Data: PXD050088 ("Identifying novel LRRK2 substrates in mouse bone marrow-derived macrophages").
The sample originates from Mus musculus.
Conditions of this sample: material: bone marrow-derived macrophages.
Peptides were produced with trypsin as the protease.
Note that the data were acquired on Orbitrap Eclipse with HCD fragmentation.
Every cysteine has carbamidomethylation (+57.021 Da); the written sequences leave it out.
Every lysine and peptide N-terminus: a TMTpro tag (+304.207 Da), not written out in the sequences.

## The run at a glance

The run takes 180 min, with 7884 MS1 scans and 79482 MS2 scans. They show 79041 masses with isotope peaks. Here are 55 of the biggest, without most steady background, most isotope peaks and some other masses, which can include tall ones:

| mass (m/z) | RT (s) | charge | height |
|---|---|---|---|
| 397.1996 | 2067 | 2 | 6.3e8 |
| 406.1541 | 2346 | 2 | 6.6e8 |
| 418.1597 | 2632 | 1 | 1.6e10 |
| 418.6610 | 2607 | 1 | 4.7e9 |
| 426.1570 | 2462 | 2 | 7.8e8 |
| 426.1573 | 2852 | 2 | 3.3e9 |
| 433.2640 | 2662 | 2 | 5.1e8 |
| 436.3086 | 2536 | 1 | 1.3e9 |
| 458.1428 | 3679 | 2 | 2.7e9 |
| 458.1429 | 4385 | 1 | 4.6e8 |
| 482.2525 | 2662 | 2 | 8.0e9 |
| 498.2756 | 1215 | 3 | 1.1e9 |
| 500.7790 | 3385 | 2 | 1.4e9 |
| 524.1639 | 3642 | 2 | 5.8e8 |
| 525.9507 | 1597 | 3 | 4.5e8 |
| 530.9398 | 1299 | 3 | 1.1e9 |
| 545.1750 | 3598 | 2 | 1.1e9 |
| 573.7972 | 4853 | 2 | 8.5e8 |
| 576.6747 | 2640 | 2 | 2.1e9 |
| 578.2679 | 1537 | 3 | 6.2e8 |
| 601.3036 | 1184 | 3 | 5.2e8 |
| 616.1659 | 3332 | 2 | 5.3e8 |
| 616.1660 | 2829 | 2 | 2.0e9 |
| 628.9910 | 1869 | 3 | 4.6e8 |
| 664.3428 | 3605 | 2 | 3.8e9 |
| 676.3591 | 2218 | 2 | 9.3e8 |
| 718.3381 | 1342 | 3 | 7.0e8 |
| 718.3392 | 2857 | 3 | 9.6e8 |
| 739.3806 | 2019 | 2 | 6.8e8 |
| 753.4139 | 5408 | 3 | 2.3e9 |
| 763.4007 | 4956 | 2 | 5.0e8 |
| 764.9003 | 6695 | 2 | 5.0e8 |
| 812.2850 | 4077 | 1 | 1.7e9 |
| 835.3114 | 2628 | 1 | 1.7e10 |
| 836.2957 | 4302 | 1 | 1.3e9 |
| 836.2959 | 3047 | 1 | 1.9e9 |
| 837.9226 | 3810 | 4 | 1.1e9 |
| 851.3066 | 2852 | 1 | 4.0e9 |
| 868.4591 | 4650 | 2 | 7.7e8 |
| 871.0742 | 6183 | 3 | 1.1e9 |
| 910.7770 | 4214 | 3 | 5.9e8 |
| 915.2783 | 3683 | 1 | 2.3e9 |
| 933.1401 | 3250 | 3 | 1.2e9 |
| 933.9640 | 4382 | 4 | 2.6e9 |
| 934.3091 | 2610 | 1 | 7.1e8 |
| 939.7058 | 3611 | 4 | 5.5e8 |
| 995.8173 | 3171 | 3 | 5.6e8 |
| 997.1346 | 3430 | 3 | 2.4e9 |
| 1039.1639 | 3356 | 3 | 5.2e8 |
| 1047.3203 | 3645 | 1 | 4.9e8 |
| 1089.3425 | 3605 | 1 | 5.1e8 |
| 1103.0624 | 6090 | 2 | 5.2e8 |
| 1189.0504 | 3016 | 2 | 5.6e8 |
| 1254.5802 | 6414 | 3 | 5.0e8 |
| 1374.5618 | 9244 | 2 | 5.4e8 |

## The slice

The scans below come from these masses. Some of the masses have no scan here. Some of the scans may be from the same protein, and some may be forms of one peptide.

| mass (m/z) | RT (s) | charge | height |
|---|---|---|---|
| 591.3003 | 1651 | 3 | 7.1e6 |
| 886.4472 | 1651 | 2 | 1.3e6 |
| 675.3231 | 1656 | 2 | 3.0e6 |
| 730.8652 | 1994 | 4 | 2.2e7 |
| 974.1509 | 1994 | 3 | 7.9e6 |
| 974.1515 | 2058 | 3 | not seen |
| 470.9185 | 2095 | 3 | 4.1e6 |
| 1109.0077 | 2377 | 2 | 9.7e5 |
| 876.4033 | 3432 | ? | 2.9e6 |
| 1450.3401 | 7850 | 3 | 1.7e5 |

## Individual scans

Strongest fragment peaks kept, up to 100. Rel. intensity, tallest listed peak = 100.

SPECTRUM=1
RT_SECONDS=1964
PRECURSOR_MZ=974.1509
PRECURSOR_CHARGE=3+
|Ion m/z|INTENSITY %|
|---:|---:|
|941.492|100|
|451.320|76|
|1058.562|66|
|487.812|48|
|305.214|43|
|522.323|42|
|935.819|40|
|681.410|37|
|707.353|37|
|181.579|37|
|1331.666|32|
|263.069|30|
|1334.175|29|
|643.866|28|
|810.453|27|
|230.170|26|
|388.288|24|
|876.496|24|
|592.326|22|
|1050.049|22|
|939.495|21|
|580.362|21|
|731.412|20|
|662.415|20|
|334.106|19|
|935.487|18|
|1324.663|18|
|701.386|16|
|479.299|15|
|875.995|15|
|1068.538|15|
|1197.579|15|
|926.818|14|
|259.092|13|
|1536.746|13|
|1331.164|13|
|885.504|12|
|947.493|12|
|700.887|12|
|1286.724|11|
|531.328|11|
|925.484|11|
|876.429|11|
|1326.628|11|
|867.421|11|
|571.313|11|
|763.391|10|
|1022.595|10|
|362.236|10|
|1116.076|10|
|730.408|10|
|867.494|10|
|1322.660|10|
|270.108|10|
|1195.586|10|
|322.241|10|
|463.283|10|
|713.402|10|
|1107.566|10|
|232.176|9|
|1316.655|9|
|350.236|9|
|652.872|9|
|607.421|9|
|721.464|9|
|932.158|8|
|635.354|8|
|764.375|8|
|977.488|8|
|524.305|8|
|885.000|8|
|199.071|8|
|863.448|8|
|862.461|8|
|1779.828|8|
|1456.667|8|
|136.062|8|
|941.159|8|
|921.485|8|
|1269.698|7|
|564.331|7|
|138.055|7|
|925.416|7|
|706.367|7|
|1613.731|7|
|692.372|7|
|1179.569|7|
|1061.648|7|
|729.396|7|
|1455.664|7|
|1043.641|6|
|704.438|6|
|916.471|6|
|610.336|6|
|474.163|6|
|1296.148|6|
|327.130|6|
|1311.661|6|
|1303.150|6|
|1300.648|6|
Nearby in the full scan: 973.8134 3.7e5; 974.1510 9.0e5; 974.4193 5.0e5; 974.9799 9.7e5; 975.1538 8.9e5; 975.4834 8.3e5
Fragment matches:
prec-H3PO4^3: 941.49
y1: 451.32
y18-H3PO4^2: 1058.56
y5^2: 487.81
whole tag: 305.21
y6-H2O^2: 522.32
b4: 707.35
y9-H2O^2: 643.87
b3: 592.33
y10-NH3^2: 701.39
y5-NH3^2: 479.30
y10-H2O^2: 700.89
y9-H2O: 1286.72
y6^2: 531.33
b1: 362.24
y19-H3PO4^2: 1116.08
b2: 463.28
y9^2: 652.87
y2: 607.42
y3: 721.46
b5: 764.38
b7: 977.49
int. PRNR: 524.31
b6: 863.45
a3: 564.33
y6: 1061.65
y6-H2O: 1043.64
y3-NH3: 704.44
Putative peptide: GTEN[Deamidated]GVNGT[Phospho]VTSNGADSPRNRK
Match probability: 90%
Source protein: Translocating chain-associated membrane protein 1 (Tram1, Q91V04)

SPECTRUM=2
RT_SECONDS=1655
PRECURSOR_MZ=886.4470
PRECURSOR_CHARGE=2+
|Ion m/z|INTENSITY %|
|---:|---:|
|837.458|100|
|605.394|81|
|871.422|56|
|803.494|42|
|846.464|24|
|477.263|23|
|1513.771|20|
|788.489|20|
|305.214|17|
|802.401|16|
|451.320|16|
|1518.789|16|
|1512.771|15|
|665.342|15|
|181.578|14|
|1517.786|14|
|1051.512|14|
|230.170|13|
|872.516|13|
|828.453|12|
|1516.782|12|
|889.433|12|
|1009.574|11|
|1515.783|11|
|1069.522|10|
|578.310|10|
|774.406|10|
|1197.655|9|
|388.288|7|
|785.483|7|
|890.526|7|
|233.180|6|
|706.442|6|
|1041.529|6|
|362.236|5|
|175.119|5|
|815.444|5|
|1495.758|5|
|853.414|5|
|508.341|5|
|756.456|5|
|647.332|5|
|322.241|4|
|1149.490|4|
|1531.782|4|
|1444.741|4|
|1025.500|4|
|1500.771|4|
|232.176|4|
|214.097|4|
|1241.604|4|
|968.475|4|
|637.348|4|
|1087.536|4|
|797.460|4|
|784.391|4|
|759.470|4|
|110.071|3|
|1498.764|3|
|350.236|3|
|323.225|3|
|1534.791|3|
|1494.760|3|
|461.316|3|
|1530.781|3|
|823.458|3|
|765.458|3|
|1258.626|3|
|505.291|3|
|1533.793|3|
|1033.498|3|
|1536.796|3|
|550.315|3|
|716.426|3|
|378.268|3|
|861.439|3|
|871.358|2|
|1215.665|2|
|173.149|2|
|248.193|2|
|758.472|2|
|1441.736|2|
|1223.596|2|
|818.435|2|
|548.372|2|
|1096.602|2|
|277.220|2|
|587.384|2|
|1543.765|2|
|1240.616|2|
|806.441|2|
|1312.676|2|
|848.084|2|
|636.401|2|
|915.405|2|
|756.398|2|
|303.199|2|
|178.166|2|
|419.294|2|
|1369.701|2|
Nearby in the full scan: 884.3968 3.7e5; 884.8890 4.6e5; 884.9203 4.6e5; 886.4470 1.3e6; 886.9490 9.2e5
Fragment matches:
prec-H3PO4^2: 837.46
y3: 605.39
b6-H3PO4: 871.42
y5: 803.49
b2: 477.26
whole tag: 305.21
b5: 802.40
y1: 451.32
b4: 665.34
y6-H3PO4: 872.52
y7-H3PO4: 1009.57
b8-H3PO4: 1069.52
b3: 578.31
a5: 774.41
y9-H3PO4: 1197.66
y5-H2O: 785.48
y4: 706.44
b1: 362.24
y2: 508.34
b4-H2O: 647.33
b8-H2O: 1149.49
b7-H3PO4: 968.48
a4: 637.35
b5-H2O: 784.39
Imm-H: 110.07
y7-H3PO4^2: 505.29
a3: 550.32
b10-H3PO4: 1223.60
y8-H3PO4: 1096.60
y3-H2O: 587.38
y10-H3PO4: 1312.68
Putative peptide: GDTSHS[Phospho]PTPGK
Match probability: 99%
Source protein: CTTNBP2 N-terminal-like protein (Cttnbp2nl, Q99LJ0)

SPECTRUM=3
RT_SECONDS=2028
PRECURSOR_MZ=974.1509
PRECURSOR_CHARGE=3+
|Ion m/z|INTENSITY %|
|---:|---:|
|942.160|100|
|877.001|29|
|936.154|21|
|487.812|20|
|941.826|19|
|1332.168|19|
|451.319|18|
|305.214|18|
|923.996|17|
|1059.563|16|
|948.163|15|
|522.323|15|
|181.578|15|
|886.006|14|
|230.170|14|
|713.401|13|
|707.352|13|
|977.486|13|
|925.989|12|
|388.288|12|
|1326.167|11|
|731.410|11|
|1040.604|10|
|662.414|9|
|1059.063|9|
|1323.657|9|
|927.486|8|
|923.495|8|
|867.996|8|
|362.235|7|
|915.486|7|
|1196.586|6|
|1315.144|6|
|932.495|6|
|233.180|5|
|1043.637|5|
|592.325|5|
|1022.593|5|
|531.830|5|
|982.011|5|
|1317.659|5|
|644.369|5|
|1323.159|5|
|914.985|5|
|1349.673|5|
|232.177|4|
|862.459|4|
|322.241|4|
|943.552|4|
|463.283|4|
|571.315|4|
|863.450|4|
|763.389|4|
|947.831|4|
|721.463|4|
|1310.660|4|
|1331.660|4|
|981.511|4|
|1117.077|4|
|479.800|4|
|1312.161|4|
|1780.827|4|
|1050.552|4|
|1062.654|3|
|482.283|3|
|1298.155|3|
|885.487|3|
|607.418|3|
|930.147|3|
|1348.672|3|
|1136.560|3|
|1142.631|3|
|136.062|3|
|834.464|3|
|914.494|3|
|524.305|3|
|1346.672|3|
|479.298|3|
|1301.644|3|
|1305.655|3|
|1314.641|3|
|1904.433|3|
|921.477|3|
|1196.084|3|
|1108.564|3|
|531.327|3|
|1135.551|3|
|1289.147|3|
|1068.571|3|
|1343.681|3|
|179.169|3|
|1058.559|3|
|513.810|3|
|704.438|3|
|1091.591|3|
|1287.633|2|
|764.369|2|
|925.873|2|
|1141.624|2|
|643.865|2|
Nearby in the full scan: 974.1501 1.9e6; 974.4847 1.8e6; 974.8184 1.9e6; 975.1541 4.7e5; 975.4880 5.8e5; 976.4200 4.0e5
The same precursor as scan 1. A modification may sit on another residue here, which would move the fragments between the two sites. Shared peaks include scan 1's b4, b5, b6, b7, y1, y2, y3 and y5^2.
Fragment matches:
y5^2: 487.81
y1: 451.32
whole tag: 305.21
y15-H3PO4^2 M+1: 924.00
y6-H3PO4^2: 522.32
b4: 707.35
b7: 977.49
y15-H3PO4^2: 923.50
b1: 362.24
y6-H3PO4: 1043.64
b3: 592.33
b11-H2O: 1317.66
b2: 463.28
y6^2: 571.32
b6: 863.45
y3: 721.46
y8-NH3: 1310.66
y2: 607.42
b9 M+1: 1136.56
y6 M+1: 1142.63
y5-NH3^2: 479.30
b9: 1135.55
y18-H3PO4^2: 1058.56
y3-NH3: 704.44
b5: 764.37
y6: 1141.62
y9-H3PO4^2: 643.87
Putative peptide: GTEN[Deamidated]GVNGTVTSNGADS[Phospho]PRNRK
Match probability: 80%
Competing matches: GTENGVN[Deamidated]GTVTSNGADS[Phospho]PRNRK 10%
Source protein: Translocating chain-associated membrane protein 1 (Tram1, Q91V04)

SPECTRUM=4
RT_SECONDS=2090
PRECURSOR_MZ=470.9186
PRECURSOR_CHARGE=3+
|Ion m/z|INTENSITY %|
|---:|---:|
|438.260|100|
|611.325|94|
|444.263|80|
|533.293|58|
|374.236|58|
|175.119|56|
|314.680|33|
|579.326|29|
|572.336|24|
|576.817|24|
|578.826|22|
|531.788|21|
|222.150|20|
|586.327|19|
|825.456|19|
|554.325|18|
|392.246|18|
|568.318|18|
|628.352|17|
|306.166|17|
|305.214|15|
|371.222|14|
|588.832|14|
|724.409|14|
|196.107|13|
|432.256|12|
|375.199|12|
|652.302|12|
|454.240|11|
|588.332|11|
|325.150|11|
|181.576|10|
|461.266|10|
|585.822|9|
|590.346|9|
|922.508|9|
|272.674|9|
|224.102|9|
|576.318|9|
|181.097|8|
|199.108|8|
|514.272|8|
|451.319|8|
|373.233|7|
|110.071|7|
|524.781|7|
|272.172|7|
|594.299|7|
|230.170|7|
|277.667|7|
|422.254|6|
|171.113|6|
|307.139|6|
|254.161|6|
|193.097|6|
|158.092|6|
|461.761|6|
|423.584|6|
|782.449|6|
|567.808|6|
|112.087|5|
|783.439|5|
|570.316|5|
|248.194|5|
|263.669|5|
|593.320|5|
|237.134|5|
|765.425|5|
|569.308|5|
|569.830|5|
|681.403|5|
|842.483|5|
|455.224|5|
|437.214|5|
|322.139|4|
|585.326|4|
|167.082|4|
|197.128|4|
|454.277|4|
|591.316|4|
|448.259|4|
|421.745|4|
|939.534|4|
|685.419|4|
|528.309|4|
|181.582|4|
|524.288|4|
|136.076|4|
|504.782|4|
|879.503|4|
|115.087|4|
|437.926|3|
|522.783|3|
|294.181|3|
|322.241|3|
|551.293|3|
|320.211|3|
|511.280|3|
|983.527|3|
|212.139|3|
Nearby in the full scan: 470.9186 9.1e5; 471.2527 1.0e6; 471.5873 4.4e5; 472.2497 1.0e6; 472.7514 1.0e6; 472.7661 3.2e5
Fragment matches:
prec-H3PO4^3: 438.26
y5-NH3: 611.33
y1: 175.12
y5^2: 314.68
b3-H3PO4: 572.34
y7-NH3: 825.46
y5: 628.35
y5-NH3^2: 306.17
whole tag: 305.21
y6^2: 371.22
y6-NH3: 724.41
y3: 375.20
b3-H2O: 652.30
int. PRAE: 454.24
y8-H2O^2: 461.27
y8-NH3: 922.51
y4-NH3: 514.27
y1-NH3: 158.09
y8-NH3^2: 461.76
Imm-R-NH3: 112.09
b8-H3PO4^2: 569.83
y7: 842.48
y7^2: 421.75
y8: 939.53
b4-H3PO4: 685.42
Putative peptide: S[Phospho]PTIPRAER
Match probability: 99%
Source protein: CTTNBP2 N-terminal-like protein (Cttnbp2nl, Q99LJ0)

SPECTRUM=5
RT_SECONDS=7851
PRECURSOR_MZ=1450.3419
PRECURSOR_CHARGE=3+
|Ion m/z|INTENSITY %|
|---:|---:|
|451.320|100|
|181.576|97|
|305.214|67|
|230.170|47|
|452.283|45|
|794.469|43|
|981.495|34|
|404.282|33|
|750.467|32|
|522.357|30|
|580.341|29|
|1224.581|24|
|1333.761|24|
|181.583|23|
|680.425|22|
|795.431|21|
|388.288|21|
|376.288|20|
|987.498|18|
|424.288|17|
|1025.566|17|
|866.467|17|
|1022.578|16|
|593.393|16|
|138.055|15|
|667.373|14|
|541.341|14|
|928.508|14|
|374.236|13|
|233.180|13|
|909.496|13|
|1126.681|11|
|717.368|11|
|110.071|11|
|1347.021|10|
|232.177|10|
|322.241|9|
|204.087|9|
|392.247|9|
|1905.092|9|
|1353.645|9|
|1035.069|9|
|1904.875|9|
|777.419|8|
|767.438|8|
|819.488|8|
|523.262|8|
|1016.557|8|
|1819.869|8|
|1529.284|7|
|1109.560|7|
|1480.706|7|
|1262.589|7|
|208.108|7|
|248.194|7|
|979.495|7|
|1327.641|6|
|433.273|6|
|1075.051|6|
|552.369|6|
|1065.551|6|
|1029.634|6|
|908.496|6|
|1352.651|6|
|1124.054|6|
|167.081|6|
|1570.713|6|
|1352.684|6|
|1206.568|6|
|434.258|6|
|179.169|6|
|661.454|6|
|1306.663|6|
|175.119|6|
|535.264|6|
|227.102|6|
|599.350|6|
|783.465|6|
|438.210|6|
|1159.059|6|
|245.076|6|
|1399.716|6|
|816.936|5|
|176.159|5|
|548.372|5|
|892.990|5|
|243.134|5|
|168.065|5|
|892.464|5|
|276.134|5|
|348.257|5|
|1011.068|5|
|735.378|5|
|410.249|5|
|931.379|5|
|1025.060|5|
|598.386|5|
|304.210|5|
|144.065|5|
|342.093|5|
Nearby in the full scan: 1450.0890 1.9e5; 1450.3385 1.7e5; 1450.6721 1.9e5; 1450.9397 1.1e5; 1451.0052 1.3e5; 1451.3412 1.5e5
Fragment matches:
y1: 451.32
whole tag: 305.21
b1: 452.28
y5: 794.47
b6: 981.50
y2: 522.36
b2: 580.34
b8: 1224.58
y10: 1333.76
y4: 680.43
b4: 795.43
a1: 424.29
b5: 866.47
y7: 1022.58
y3: 593.39
b3: 667.37
y6: 909.50
b9 M+1: 1353.65
b4-H2O: 777.42
a4: 767.44
b7: 1109.56
b10: 1480.71
b9: 1352.65
b8-H2O: 1206.57
y6-NH3: 892.46
Putative peptide: FQSQADQDQQASGLQS[Phospho]PPS[Phospho]RDLS[Phospho]PTLLDNSAAK
Match probability: 40%
Competing matches: FQSQADQDQQAS[Phospho]GLQS[Phospho]PPSRDLS[Phospho]PTLLDNSAAK 35%; FQSQADQDQQAS[Phospho]GLQSPPS[Phospho]RDLS[Phospho]PTLLDNSAAK 15%; FQSQADQDQQAS[Phospho]GLQS[Phospho]PPS[Phospho]RDLSPTLLDNSAAK 5%
Source protein: CTTNBP2 N-terminal-like protein (Cttnbp2nl, Q99LJ0)

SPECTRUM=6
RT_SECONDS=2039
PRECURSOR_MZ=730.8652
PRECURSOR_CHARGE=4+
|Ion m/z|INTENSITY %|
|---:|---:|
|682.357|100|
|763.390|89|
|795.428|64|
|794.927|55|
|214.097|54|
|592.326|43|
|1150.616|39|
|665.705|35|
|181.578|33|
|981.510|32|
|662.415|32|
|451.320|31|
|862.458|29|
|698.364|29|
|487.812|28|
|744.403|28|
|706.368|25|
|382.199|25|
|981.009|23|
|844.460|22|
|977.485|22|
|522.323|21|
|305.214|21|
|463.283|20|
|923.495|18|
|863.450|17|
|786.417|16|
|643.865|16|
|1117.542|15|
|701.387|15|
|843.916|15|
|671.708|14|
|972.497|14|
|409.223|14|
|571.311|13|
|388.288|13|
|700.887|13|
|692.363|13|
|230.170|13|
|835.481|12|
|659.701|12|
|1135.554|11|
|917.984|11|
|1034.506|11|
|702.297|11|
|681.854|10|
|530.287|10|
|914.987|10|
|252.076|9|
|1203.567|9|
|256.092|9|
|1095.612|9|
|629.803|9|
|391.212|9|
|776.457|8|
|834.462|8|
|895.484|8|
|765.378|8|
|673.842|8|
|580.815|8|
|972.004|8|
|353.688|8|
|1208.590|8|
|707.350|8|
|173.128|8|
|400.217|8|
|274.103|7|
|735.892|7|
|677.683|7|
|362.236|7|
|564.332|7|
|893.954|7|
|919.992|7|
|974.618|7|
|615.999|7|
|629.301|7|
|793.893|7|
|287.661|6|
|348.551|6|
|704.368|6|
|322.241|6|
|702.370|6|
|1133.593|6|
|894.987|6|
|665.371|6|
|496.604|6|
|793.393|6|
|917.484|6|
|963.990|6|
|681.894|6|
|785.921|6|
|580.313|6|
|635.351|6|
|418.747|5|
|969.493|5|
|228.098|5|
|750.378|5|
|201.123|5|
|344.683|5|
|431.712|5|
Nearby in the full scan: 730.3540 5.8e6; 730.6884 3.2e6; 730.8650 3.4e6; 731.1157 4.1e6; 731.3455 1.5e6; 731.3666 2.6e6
The same neutral mass as scan 1, at another charge. A modification may sit on another residue here, which would move the fragments between the two sites. The peaks in common include scan 1's b1, b2, b3, b7, y1 and y5^2.
Fragment matches:
b5: 763.39
y12-H3PO4^2 M+1: 795.43
y12-H3PO4^2: 794.93
b3: 592.33
y16-H3PO4^2 M+1: 981.51
y1: 451.32
b6: 862.46
y5^2: 487.81
y11-H3PO4^2: 744.40
b4: 706.37
y16-H3PO4^2: 981.01
b7: 977.49
y6-H3PO4^2: 522.32
whole tag: 305.21
b2: 463.28
y15-H3PO4^2: 923.50
y9-H3PO4^2: 643.87
b9-H2O: 1117.54
y10-H3PO4^2 M+1: 701.39
y12^2: 843.92
y6^2: 571.31
y10-H3PO4^2: 700.89
b9: 1135.55
b8: 1034.51
int. N[Deamidated]GT-H2O: 256.09
a6: 834.46
y14-H3PO4^2 M+1: 895.48
int. N[Deamidated]GT: 274.10
b1: 362.24
a3: 564.33
y5: 974.62
y11^2 M+1: 793.89
y14-H3PO4^2: 894.99
y11^2: 793.39
Putative peptide: GTENGVN[Deamidated]GTVTSNGADS[Phospho]PRNRK
Match probability: 90%
Source protein: Translocating chain-associated membrane protein 1 (Tram1, Q91V04)

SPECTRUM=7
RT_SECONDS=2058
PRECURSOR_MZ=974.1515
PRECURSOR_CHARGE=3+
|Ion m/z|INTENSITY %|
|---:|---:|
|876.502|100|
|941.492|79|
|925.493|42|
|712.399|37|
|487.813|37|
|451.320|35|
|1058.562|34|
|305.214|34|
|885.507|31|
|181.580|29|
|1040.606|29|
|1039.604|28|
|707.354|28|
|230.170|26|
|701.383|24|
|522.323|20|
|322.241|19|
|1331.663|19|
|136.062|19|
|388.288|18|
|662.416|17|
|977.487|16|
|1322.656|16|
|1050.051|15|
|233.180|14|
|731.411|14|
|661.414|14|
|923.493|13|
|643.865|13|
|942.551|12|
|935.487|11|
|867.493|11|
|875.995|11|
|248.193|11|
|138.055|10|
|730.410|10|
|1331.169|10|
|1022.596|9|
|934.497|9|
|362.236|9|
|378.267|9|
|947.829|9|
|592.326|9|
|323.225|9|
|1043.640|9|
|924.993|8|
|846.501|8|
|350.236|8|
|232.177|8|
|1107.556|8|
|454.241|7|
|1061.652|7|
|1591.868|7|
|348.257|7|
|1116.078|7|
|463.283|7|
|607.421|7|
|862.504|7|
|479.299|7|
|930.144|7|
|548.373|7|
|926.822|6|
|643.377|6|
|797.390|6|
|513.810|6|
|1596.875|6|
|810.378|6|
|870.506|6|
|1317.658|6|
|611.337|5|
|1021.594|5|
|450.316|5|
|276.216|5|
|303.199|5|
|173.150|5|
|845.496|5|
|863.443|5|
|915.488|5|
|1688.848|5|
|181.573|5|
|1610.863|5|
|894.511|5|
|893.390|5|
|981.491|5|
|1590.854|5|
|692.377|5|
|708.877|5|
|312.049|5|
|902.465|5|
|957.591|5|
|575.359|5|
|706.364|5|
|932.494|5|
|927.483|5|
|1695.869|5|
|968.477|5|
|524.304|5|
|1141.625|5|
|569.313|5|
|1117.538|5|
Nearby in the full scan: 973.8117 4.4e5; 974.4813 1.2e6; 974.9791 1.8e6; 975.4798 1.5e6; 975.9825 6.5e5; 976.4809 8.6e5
The same neutral mass as scan 6, in a different charge state and at about the same time. A modification may sit on another residue here, which would move the fragments between the two sites. Shared peaks include that scan's b1, b2, b3, b7, y1 and y5^2.
Fragment matches:
prec-H3PO4^3: 941.49
y5^2: 487.81
y1: 451.32
y18-H3PO4^2: 1058.56
whole tag: 305.21
b4: 707.35
y10-NH3^2: 701.38
y6-H2O^2: 522.32
b7: 977.49
y15-H3PO4^2: 923.49
y9-H2O^2: 643.87
b1: 362.24
b3: 592.33
y6-H2O: 1043.64
y18^2: 1107.56
y6: 1061.65
y19-H3PO4^2: 1116.08
b2: 463.28
y2: 607.42
y5-NH3^2: 479.30
b11-H3PO4: 1317.66
b6: 863.44
y5-NH3: 957.59
prec-NH3^3: 968.48
int. PRNR: 524.30
b9-H3PO4: 1117.54
Putative peptide: GTEN[Deamidated]GVNGT[Phospho]VTSNGADSPRNRK
Match probability: 80%
Competing matches: something unlisted 20%
Source protein: Translocating chain-associated membrane protein 1 (Tram1, Q91V04), if the peptide is right

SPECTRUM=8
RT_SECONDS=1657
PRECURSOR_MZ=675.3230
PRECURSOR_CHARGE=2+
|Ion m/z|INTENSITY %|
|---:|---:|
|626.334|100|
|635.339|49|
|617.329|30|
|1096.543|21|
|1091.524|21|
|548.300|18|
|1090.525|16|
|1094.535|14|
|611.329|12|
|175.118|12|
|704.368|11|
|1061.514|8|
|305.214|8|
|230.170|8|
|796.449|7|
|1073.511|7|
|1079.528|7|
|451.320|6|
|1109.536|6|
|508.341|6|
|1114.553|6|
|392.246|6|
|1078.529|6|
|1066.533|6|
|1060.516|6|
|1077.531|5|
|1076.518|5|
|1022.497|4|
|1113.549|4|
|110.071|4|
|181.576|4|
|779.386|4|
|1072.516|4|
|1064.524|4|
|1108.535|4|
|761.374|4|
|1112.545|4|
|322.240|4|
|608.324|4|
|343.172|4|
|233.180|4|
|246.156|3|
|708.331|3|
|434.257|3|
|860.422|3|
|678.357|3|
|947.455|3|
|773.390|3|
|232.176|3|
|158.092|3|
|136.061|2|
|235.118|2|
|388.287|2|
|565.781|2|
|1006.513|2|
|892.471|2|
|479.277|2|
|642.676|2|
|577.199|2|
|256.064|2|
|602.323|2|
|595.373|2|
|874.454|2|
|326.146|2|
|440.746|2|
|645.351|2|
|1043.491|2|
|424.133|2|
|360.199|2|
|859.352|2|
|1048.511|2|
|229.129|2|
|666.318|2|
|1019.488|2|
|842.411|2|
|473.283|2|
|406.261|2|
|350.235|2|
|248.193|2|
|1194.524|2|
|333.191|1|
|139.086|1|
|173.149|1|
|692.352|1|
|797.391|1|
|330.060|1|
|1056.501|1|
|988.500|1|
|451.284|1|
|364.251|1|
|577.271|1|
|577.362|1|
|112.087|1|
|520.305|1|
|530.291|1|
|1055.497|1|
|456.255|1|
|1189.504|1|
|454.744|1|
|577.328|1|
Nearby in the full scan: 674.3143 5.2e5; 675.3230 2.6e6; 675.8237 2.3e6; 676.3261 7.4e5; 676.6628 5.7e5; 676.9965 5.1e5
Fragment matches:
prec-H3PO4^2: 626.33
y6: 617.33
b3-H3PO4: 548.30
y1: 175.12
y7: 704.37
whole tag: 305.21
b1: 392.25
b6-H3PO4: 779.39
y3-NH3: 343.17
y2: 246.16
y9-H3PO4: 860.42
y8-H3PO4: 773.39
y1-NH3: 158.09
b8-H3PO4: 1006.51
b7-H3PO4: 892.47
b2: 479.28
y3: 360.20
b6-H2O: 859.35
y2-NH3: 229.13
prec-H2O^2: 666.32
y4: 473.28
b5-H3PO4: 692.35
a2: 451.28
a1: 364.25
Imm-R-NH3: 112.09
y4-NH3: 456.26
Putative peptide: SSS[Phospho]SGSLNAR
Match probability: 95%
Source protein: Coiled-coil domain-containing protein 186 (Ccdc186, Q8C9S4)

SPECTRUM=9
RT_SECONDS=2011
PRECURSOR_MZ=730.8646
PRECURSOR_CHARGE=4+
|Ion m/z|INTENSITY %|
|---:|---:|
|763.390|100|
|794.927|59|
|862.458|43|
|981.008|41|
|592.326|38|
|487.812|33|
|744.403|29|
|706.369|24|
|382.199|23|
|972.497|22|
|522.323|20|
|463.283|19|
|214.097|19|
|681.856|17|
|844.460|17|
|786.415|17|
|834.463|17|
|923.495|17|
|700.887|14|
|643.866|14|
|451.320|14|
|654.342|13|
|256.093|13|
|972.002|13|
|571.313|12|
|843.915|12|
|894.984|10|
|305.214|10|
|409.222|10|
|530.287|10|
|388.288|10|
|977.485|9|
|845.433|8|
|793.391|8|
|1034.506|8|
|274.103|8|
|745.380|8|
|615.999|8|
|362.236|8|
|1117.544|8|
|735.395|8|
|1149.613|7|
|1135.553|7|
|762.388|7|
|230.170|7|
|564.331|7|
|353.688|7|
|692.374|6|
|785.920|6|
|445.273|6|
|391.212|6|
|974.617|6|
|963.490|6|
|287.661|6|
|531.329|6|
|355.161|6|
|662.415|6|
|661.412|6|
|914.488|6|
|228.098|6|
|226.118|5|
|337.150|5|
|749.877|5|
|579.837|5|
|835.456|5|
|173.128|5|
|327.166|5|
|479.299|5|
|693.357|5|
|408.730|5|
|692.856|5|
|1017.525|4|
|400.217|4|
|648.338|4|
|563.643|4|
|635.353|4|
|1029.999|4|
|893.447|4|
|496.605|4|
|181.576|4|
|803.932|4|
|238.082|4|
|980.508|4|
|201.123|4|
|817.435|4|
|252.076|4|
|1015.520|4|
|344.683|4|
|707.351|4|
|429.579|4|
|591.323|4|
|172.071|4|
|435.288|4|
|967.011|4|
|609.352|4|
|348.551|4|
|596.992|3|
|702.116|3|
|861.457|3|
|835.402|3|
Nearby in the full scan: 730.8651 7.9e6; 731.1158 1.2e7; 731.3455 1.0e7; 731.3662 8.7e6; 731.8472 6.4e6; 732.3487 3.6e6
The same neutral mass as scan 1, in a different charge state. A modification may sit on another residue here, which would move the fragments between the two sites. Recurring here: scan 1's b1, b2, b3, b7, y1 and y5^2.
Fragment matches:
b5: 763.39
y12-H3PO4^2: 794.93
b6: 862.46
y16-H3PO4^2: 981.01
b3: 592.33
y5^2: 487.81
y11-H3PO4^2: 744.40
b4: 706.37
y6-H3PO4^2: 522.32
b2: 463.28
a6: 834.46
y15-H3PO4^2: 923.50
y10-H3PO4^2: 700.89
y9-H3PO4^2: 643.87
y1: 451.32
int. N[Deamidated]GT-H2O: 256.09
y6^2: 571.31
y12^2: 843.92
y14-H3PO4^2: 894.98
whole tag: 305.21
b7: 977.49
b6-NH3: 845.43
y11^2: 793.39
b8: 1034.51
int. N[Deamidated]GT: 274.10
b5-H2O: 745.38
b1: 362.24
b9-H2O: 1117.54
a5: 735.40
b9: 1135.55
a3: 564.33
b2-H2O: 445.27
y5: 974.62
y10^2: 749.88
y7-H3PO4^2: 579.84
int. TV-CO: 173.13
y5-NH3^2: 479.30
y9^2 M+1: 693.36
y9^2: 692.86
y16^2: 1030.00
y13^2: 893.45
int. TV: 201.12
int. NG: 172.07
a2: 435.29
y12-NH3^2: 835.40
Putative peptide: GTENGVN[Deamidated]GTVTSNGADS[Phospho]PRNRK
Match probability: 90%
Source protein: Translocating chain-associated membrane protein 1 (Tram1, Q91V04)

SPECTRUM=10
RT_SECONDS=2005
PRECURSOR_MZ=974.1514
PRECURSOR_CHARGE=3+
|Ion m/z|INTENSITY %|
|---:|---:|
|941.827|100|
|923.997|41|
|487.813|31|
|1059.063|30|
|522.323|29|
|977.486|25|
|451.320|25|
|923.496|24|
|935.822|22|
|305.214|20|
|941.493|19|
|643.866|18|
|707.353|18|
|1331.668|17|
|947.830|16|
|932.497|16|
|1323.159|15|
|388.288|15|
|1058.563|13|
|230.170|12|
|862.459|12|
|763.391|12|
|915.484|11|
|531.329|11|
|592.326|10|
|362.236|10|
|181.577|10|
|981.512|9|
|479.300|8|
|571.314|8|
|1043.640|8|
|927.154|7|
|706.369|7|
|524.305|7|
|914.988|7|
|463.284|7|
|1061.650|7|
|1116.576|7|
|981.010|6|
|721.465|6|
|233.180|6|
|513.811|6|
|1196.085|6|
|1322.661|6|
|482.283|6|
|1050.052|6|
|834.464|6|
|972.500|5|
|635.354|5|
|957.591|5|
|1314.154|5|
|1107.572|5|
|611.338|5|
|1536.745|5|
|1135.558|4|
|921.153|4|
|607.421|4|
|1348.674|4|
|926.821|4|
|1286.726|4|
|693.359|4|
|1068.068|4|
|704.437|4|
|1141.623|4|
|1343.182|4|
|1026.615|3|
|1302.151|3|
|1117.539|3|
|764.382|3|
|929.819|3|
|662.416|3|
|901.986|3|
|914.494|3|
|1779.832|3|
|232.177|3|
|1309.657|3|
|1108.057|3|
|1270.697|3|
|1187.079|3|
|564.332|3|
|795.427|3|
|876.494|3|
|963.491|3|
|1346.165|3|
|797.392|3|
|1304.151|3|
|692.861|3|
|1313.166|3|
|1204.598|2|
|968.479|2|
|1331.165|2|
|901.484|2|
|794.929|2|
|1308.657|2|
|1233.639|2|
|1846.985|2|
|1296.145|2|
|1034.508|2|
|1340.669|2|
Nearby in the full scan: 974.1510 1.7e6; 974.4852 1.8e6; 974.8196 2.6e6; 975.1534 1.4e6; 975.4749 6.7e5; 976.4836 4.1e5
The same neutral mass as scan 6, in a different charge state. The peaks in common include scan 6's b5, b6, b7, b8, b9, y1, y5^2 and y6^2.
Fragment matches:
y15-H3PO4^2 M+1: 924.00
y5^2: 487.81
y18-H3PO4^2: 1059.06
y6-H3PO4^2: 522.32
b7: 977.49
y1: 451.32
y15-H3PO4^2: 923.50
whole tag: 305.21
prec-H3PO4^3: 941.49
y9-H3PO4^2: 643.87
b6: 862.46
b5: 763.39
b3: 592.33
b1: 362.24
y16-H3PO4^2 M+1: 981.51
y5-NH3^2: 479.30
y6^2: 571.31
y6-H3PO4: 1043.64
b4: 706.37
int. PRNR: 524.31
b2: 463.28
y16-H3PO4^2: 981.01
y3: 721.47
a6: 834.46
y5-NH3: 957.59
b13: 1536.75
b9: 1135.56
y2: 607.42
y9-H3PO4: 1286.73
y9^2 M+1: 693.36
y3-NH3: 704.44
y6: 1141.62
b9-H2O: 1117.54
b16: 1779.83
a3: 564.33
y12-H3PO4^2 M+1: 795.43
y9^2: 692.86
prec-NH3^3: 968.48
y12-H3PO4^2: 794.93
b8: 1034.51
Putative peptide: GTENGVN[Deamidated]GTVTSNGADS[Phospho]PRNRK
Match probability: 90%
Source protein: Translocating chain-associated membrane protein 1 (Tram1, Q91V04)

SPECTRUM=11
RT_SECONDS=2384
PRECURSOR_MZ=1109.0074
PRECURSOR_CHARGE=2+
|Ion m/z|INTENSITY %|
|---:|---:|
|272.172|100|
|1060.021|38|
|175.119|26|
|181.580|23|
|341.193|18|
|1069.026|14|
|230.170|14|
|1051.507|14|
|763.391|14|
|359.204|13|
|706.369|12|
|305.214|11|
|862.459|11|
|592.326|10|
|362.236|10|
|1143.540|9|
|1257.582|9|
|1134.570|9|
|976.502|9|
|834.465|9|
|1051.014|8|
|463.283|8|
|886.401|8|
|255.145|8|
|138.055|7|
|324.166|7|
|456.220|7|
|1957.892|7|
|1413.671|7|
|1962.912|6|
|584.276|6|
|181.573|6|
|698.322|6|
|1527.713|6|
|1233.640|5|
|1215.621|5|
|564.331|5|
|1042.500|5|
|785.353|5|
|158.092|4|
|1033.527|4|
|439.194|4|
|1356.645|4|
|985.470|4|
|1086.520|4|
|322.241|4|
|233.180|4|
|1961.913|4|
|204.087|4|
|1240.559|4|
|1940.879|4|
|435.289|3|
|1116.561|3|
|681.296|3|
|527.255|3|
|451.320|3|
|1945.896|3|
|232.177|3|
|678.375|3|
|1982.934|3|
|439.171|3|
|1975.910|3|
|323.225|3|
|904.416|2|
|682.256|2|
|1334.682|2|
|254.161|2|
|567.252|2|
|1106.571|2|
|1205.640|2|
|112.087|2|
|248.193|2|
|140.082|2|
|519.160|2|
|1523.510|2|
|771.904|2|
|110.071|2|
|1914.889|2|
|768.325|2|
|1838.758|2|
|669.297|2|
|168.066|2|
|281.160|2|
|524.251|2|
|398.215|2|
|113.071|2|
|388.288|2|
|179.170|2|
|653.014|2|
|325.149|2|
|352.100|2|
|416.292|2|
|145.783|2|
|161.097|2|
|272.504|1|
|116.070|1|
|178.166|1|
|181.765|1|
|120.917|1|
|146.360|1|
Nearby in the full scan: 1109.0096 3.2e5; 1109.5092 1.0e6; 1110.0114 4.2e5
Relative to scan 9, the neutral mass is about 703.43 Da lighter. Recurring here: scan 9's b1, b2, b3, b4, b5 and b6.
Fragment matches:
y2: 272.17
prec-H3PO4^2: 1060.02
y1: 175.12
y3-H3PO4: 341.19
b5: 763.39
b4: 706.37
whole tag: 305.21
b6: 862.46
b3: 592.33
b1: 362.24
y12-H3PO4: 1143.54
y13-H3PO4: 1257.58
b9: 1134.57
b7: 976.50
a6: 834.47
b2: 463.28
y9-H3PO4: 886.40
y2-NH3: 255.15
y4-H3PO4: 456.22
y15-H3PO4: 1413.67
y6-H3PO4: 584.28
y7-H3PO4: 698.32
y16-H3PO4: 1527.71
b10: 1233.64
b10-H2O: 1215.62
a3: 564.33
y8-H3PO4: 785.35
y1-NH3: 158.09
b8: 1033.53
y14-H3PO4: 1356.65
y10-H3PO4: 985.47
y11-H3PO4: 1086.52
a2: 435.29
b9-H2O: 1116.56
y5-H3PO4: 527.26
a4: 678.38
y3: 439.17
y6: 682.26
b11: 1334.68
y2-H2O: 254.16
a9: 1106.57
a10: 1205.64
Imm-R-NH3: 112.09
y18-NH3: 1838.76
Putative peptide: GTENGVNGTVTSNGADS[Phospho]PR
Match probability: 99%
Source protein: Translocating chain-associated membrane protein 1 (Tram1, Q91V04)

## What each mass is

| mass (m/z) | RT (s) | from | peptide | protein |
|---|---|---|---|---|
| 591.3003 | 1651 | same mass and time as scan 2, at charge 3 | GDTSHS[Phospho]PTPGK | Cttnbp2nl |
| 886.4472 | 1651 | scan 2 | GDTSHS[Phospho]PTPGK | Cttnbp2nl |
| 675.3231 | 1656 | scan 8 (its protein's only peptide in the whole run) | SSS[Phospho]SGSLNAR | Ccdc186 (rests on one peptide) |
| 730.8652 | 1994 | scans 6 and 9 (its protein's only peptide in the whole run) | GTENGVN[Deamidated]GTVTSNGADS[Phospho]PRNRK | Tram1 (rests on one peptide) |
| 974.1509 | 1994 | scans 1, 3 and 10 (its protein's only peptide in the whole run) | GTENGVN[Deamidated]GTVTSNGADS[Phospho]PRNRK | Tram1 (rests on one peptide) |
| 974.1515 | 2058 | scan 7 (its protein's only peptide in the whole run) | GTEN[Deamidated]GVNGT[Phospho]VTSNGADSPRNRK (uncertain) | Tram1, if the peptide is right (rests on one peptide) |
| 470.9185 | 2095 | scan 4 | S[Phospho]PTIPRAER | Cttnbp2nl |
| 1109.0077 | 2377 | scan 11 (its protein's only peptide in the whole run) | GTENGVNGTVTSNGADS[Phospho]PR | Tram1 (rests on one peptide) |
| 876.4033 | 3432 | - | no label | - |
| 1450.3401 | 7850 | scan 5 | FQSQADQDQQASGLQS[Phospho]PPS[Phospho]RDLS[Phospho]PTLLDNSAAK (site uncertain) | Cttnbp2nl |

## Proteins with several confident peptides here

- Scans 1, 3, 6, 9, 10 and 11: 2 peptides of Translocating chain-associated membrane protein 1 (Tram1, Q91V04). These scans cover residues 349-370 of its 374 residues. Scan 7 may belong here too.
- Scans 2, 4 and 5: 3 peptides of CTTNBP2 N-terminal-like protein (Cttnbp2nl, Q99LJ0). These scans cover residues 466-498, 543-553 and 567-575 of its 638 residues.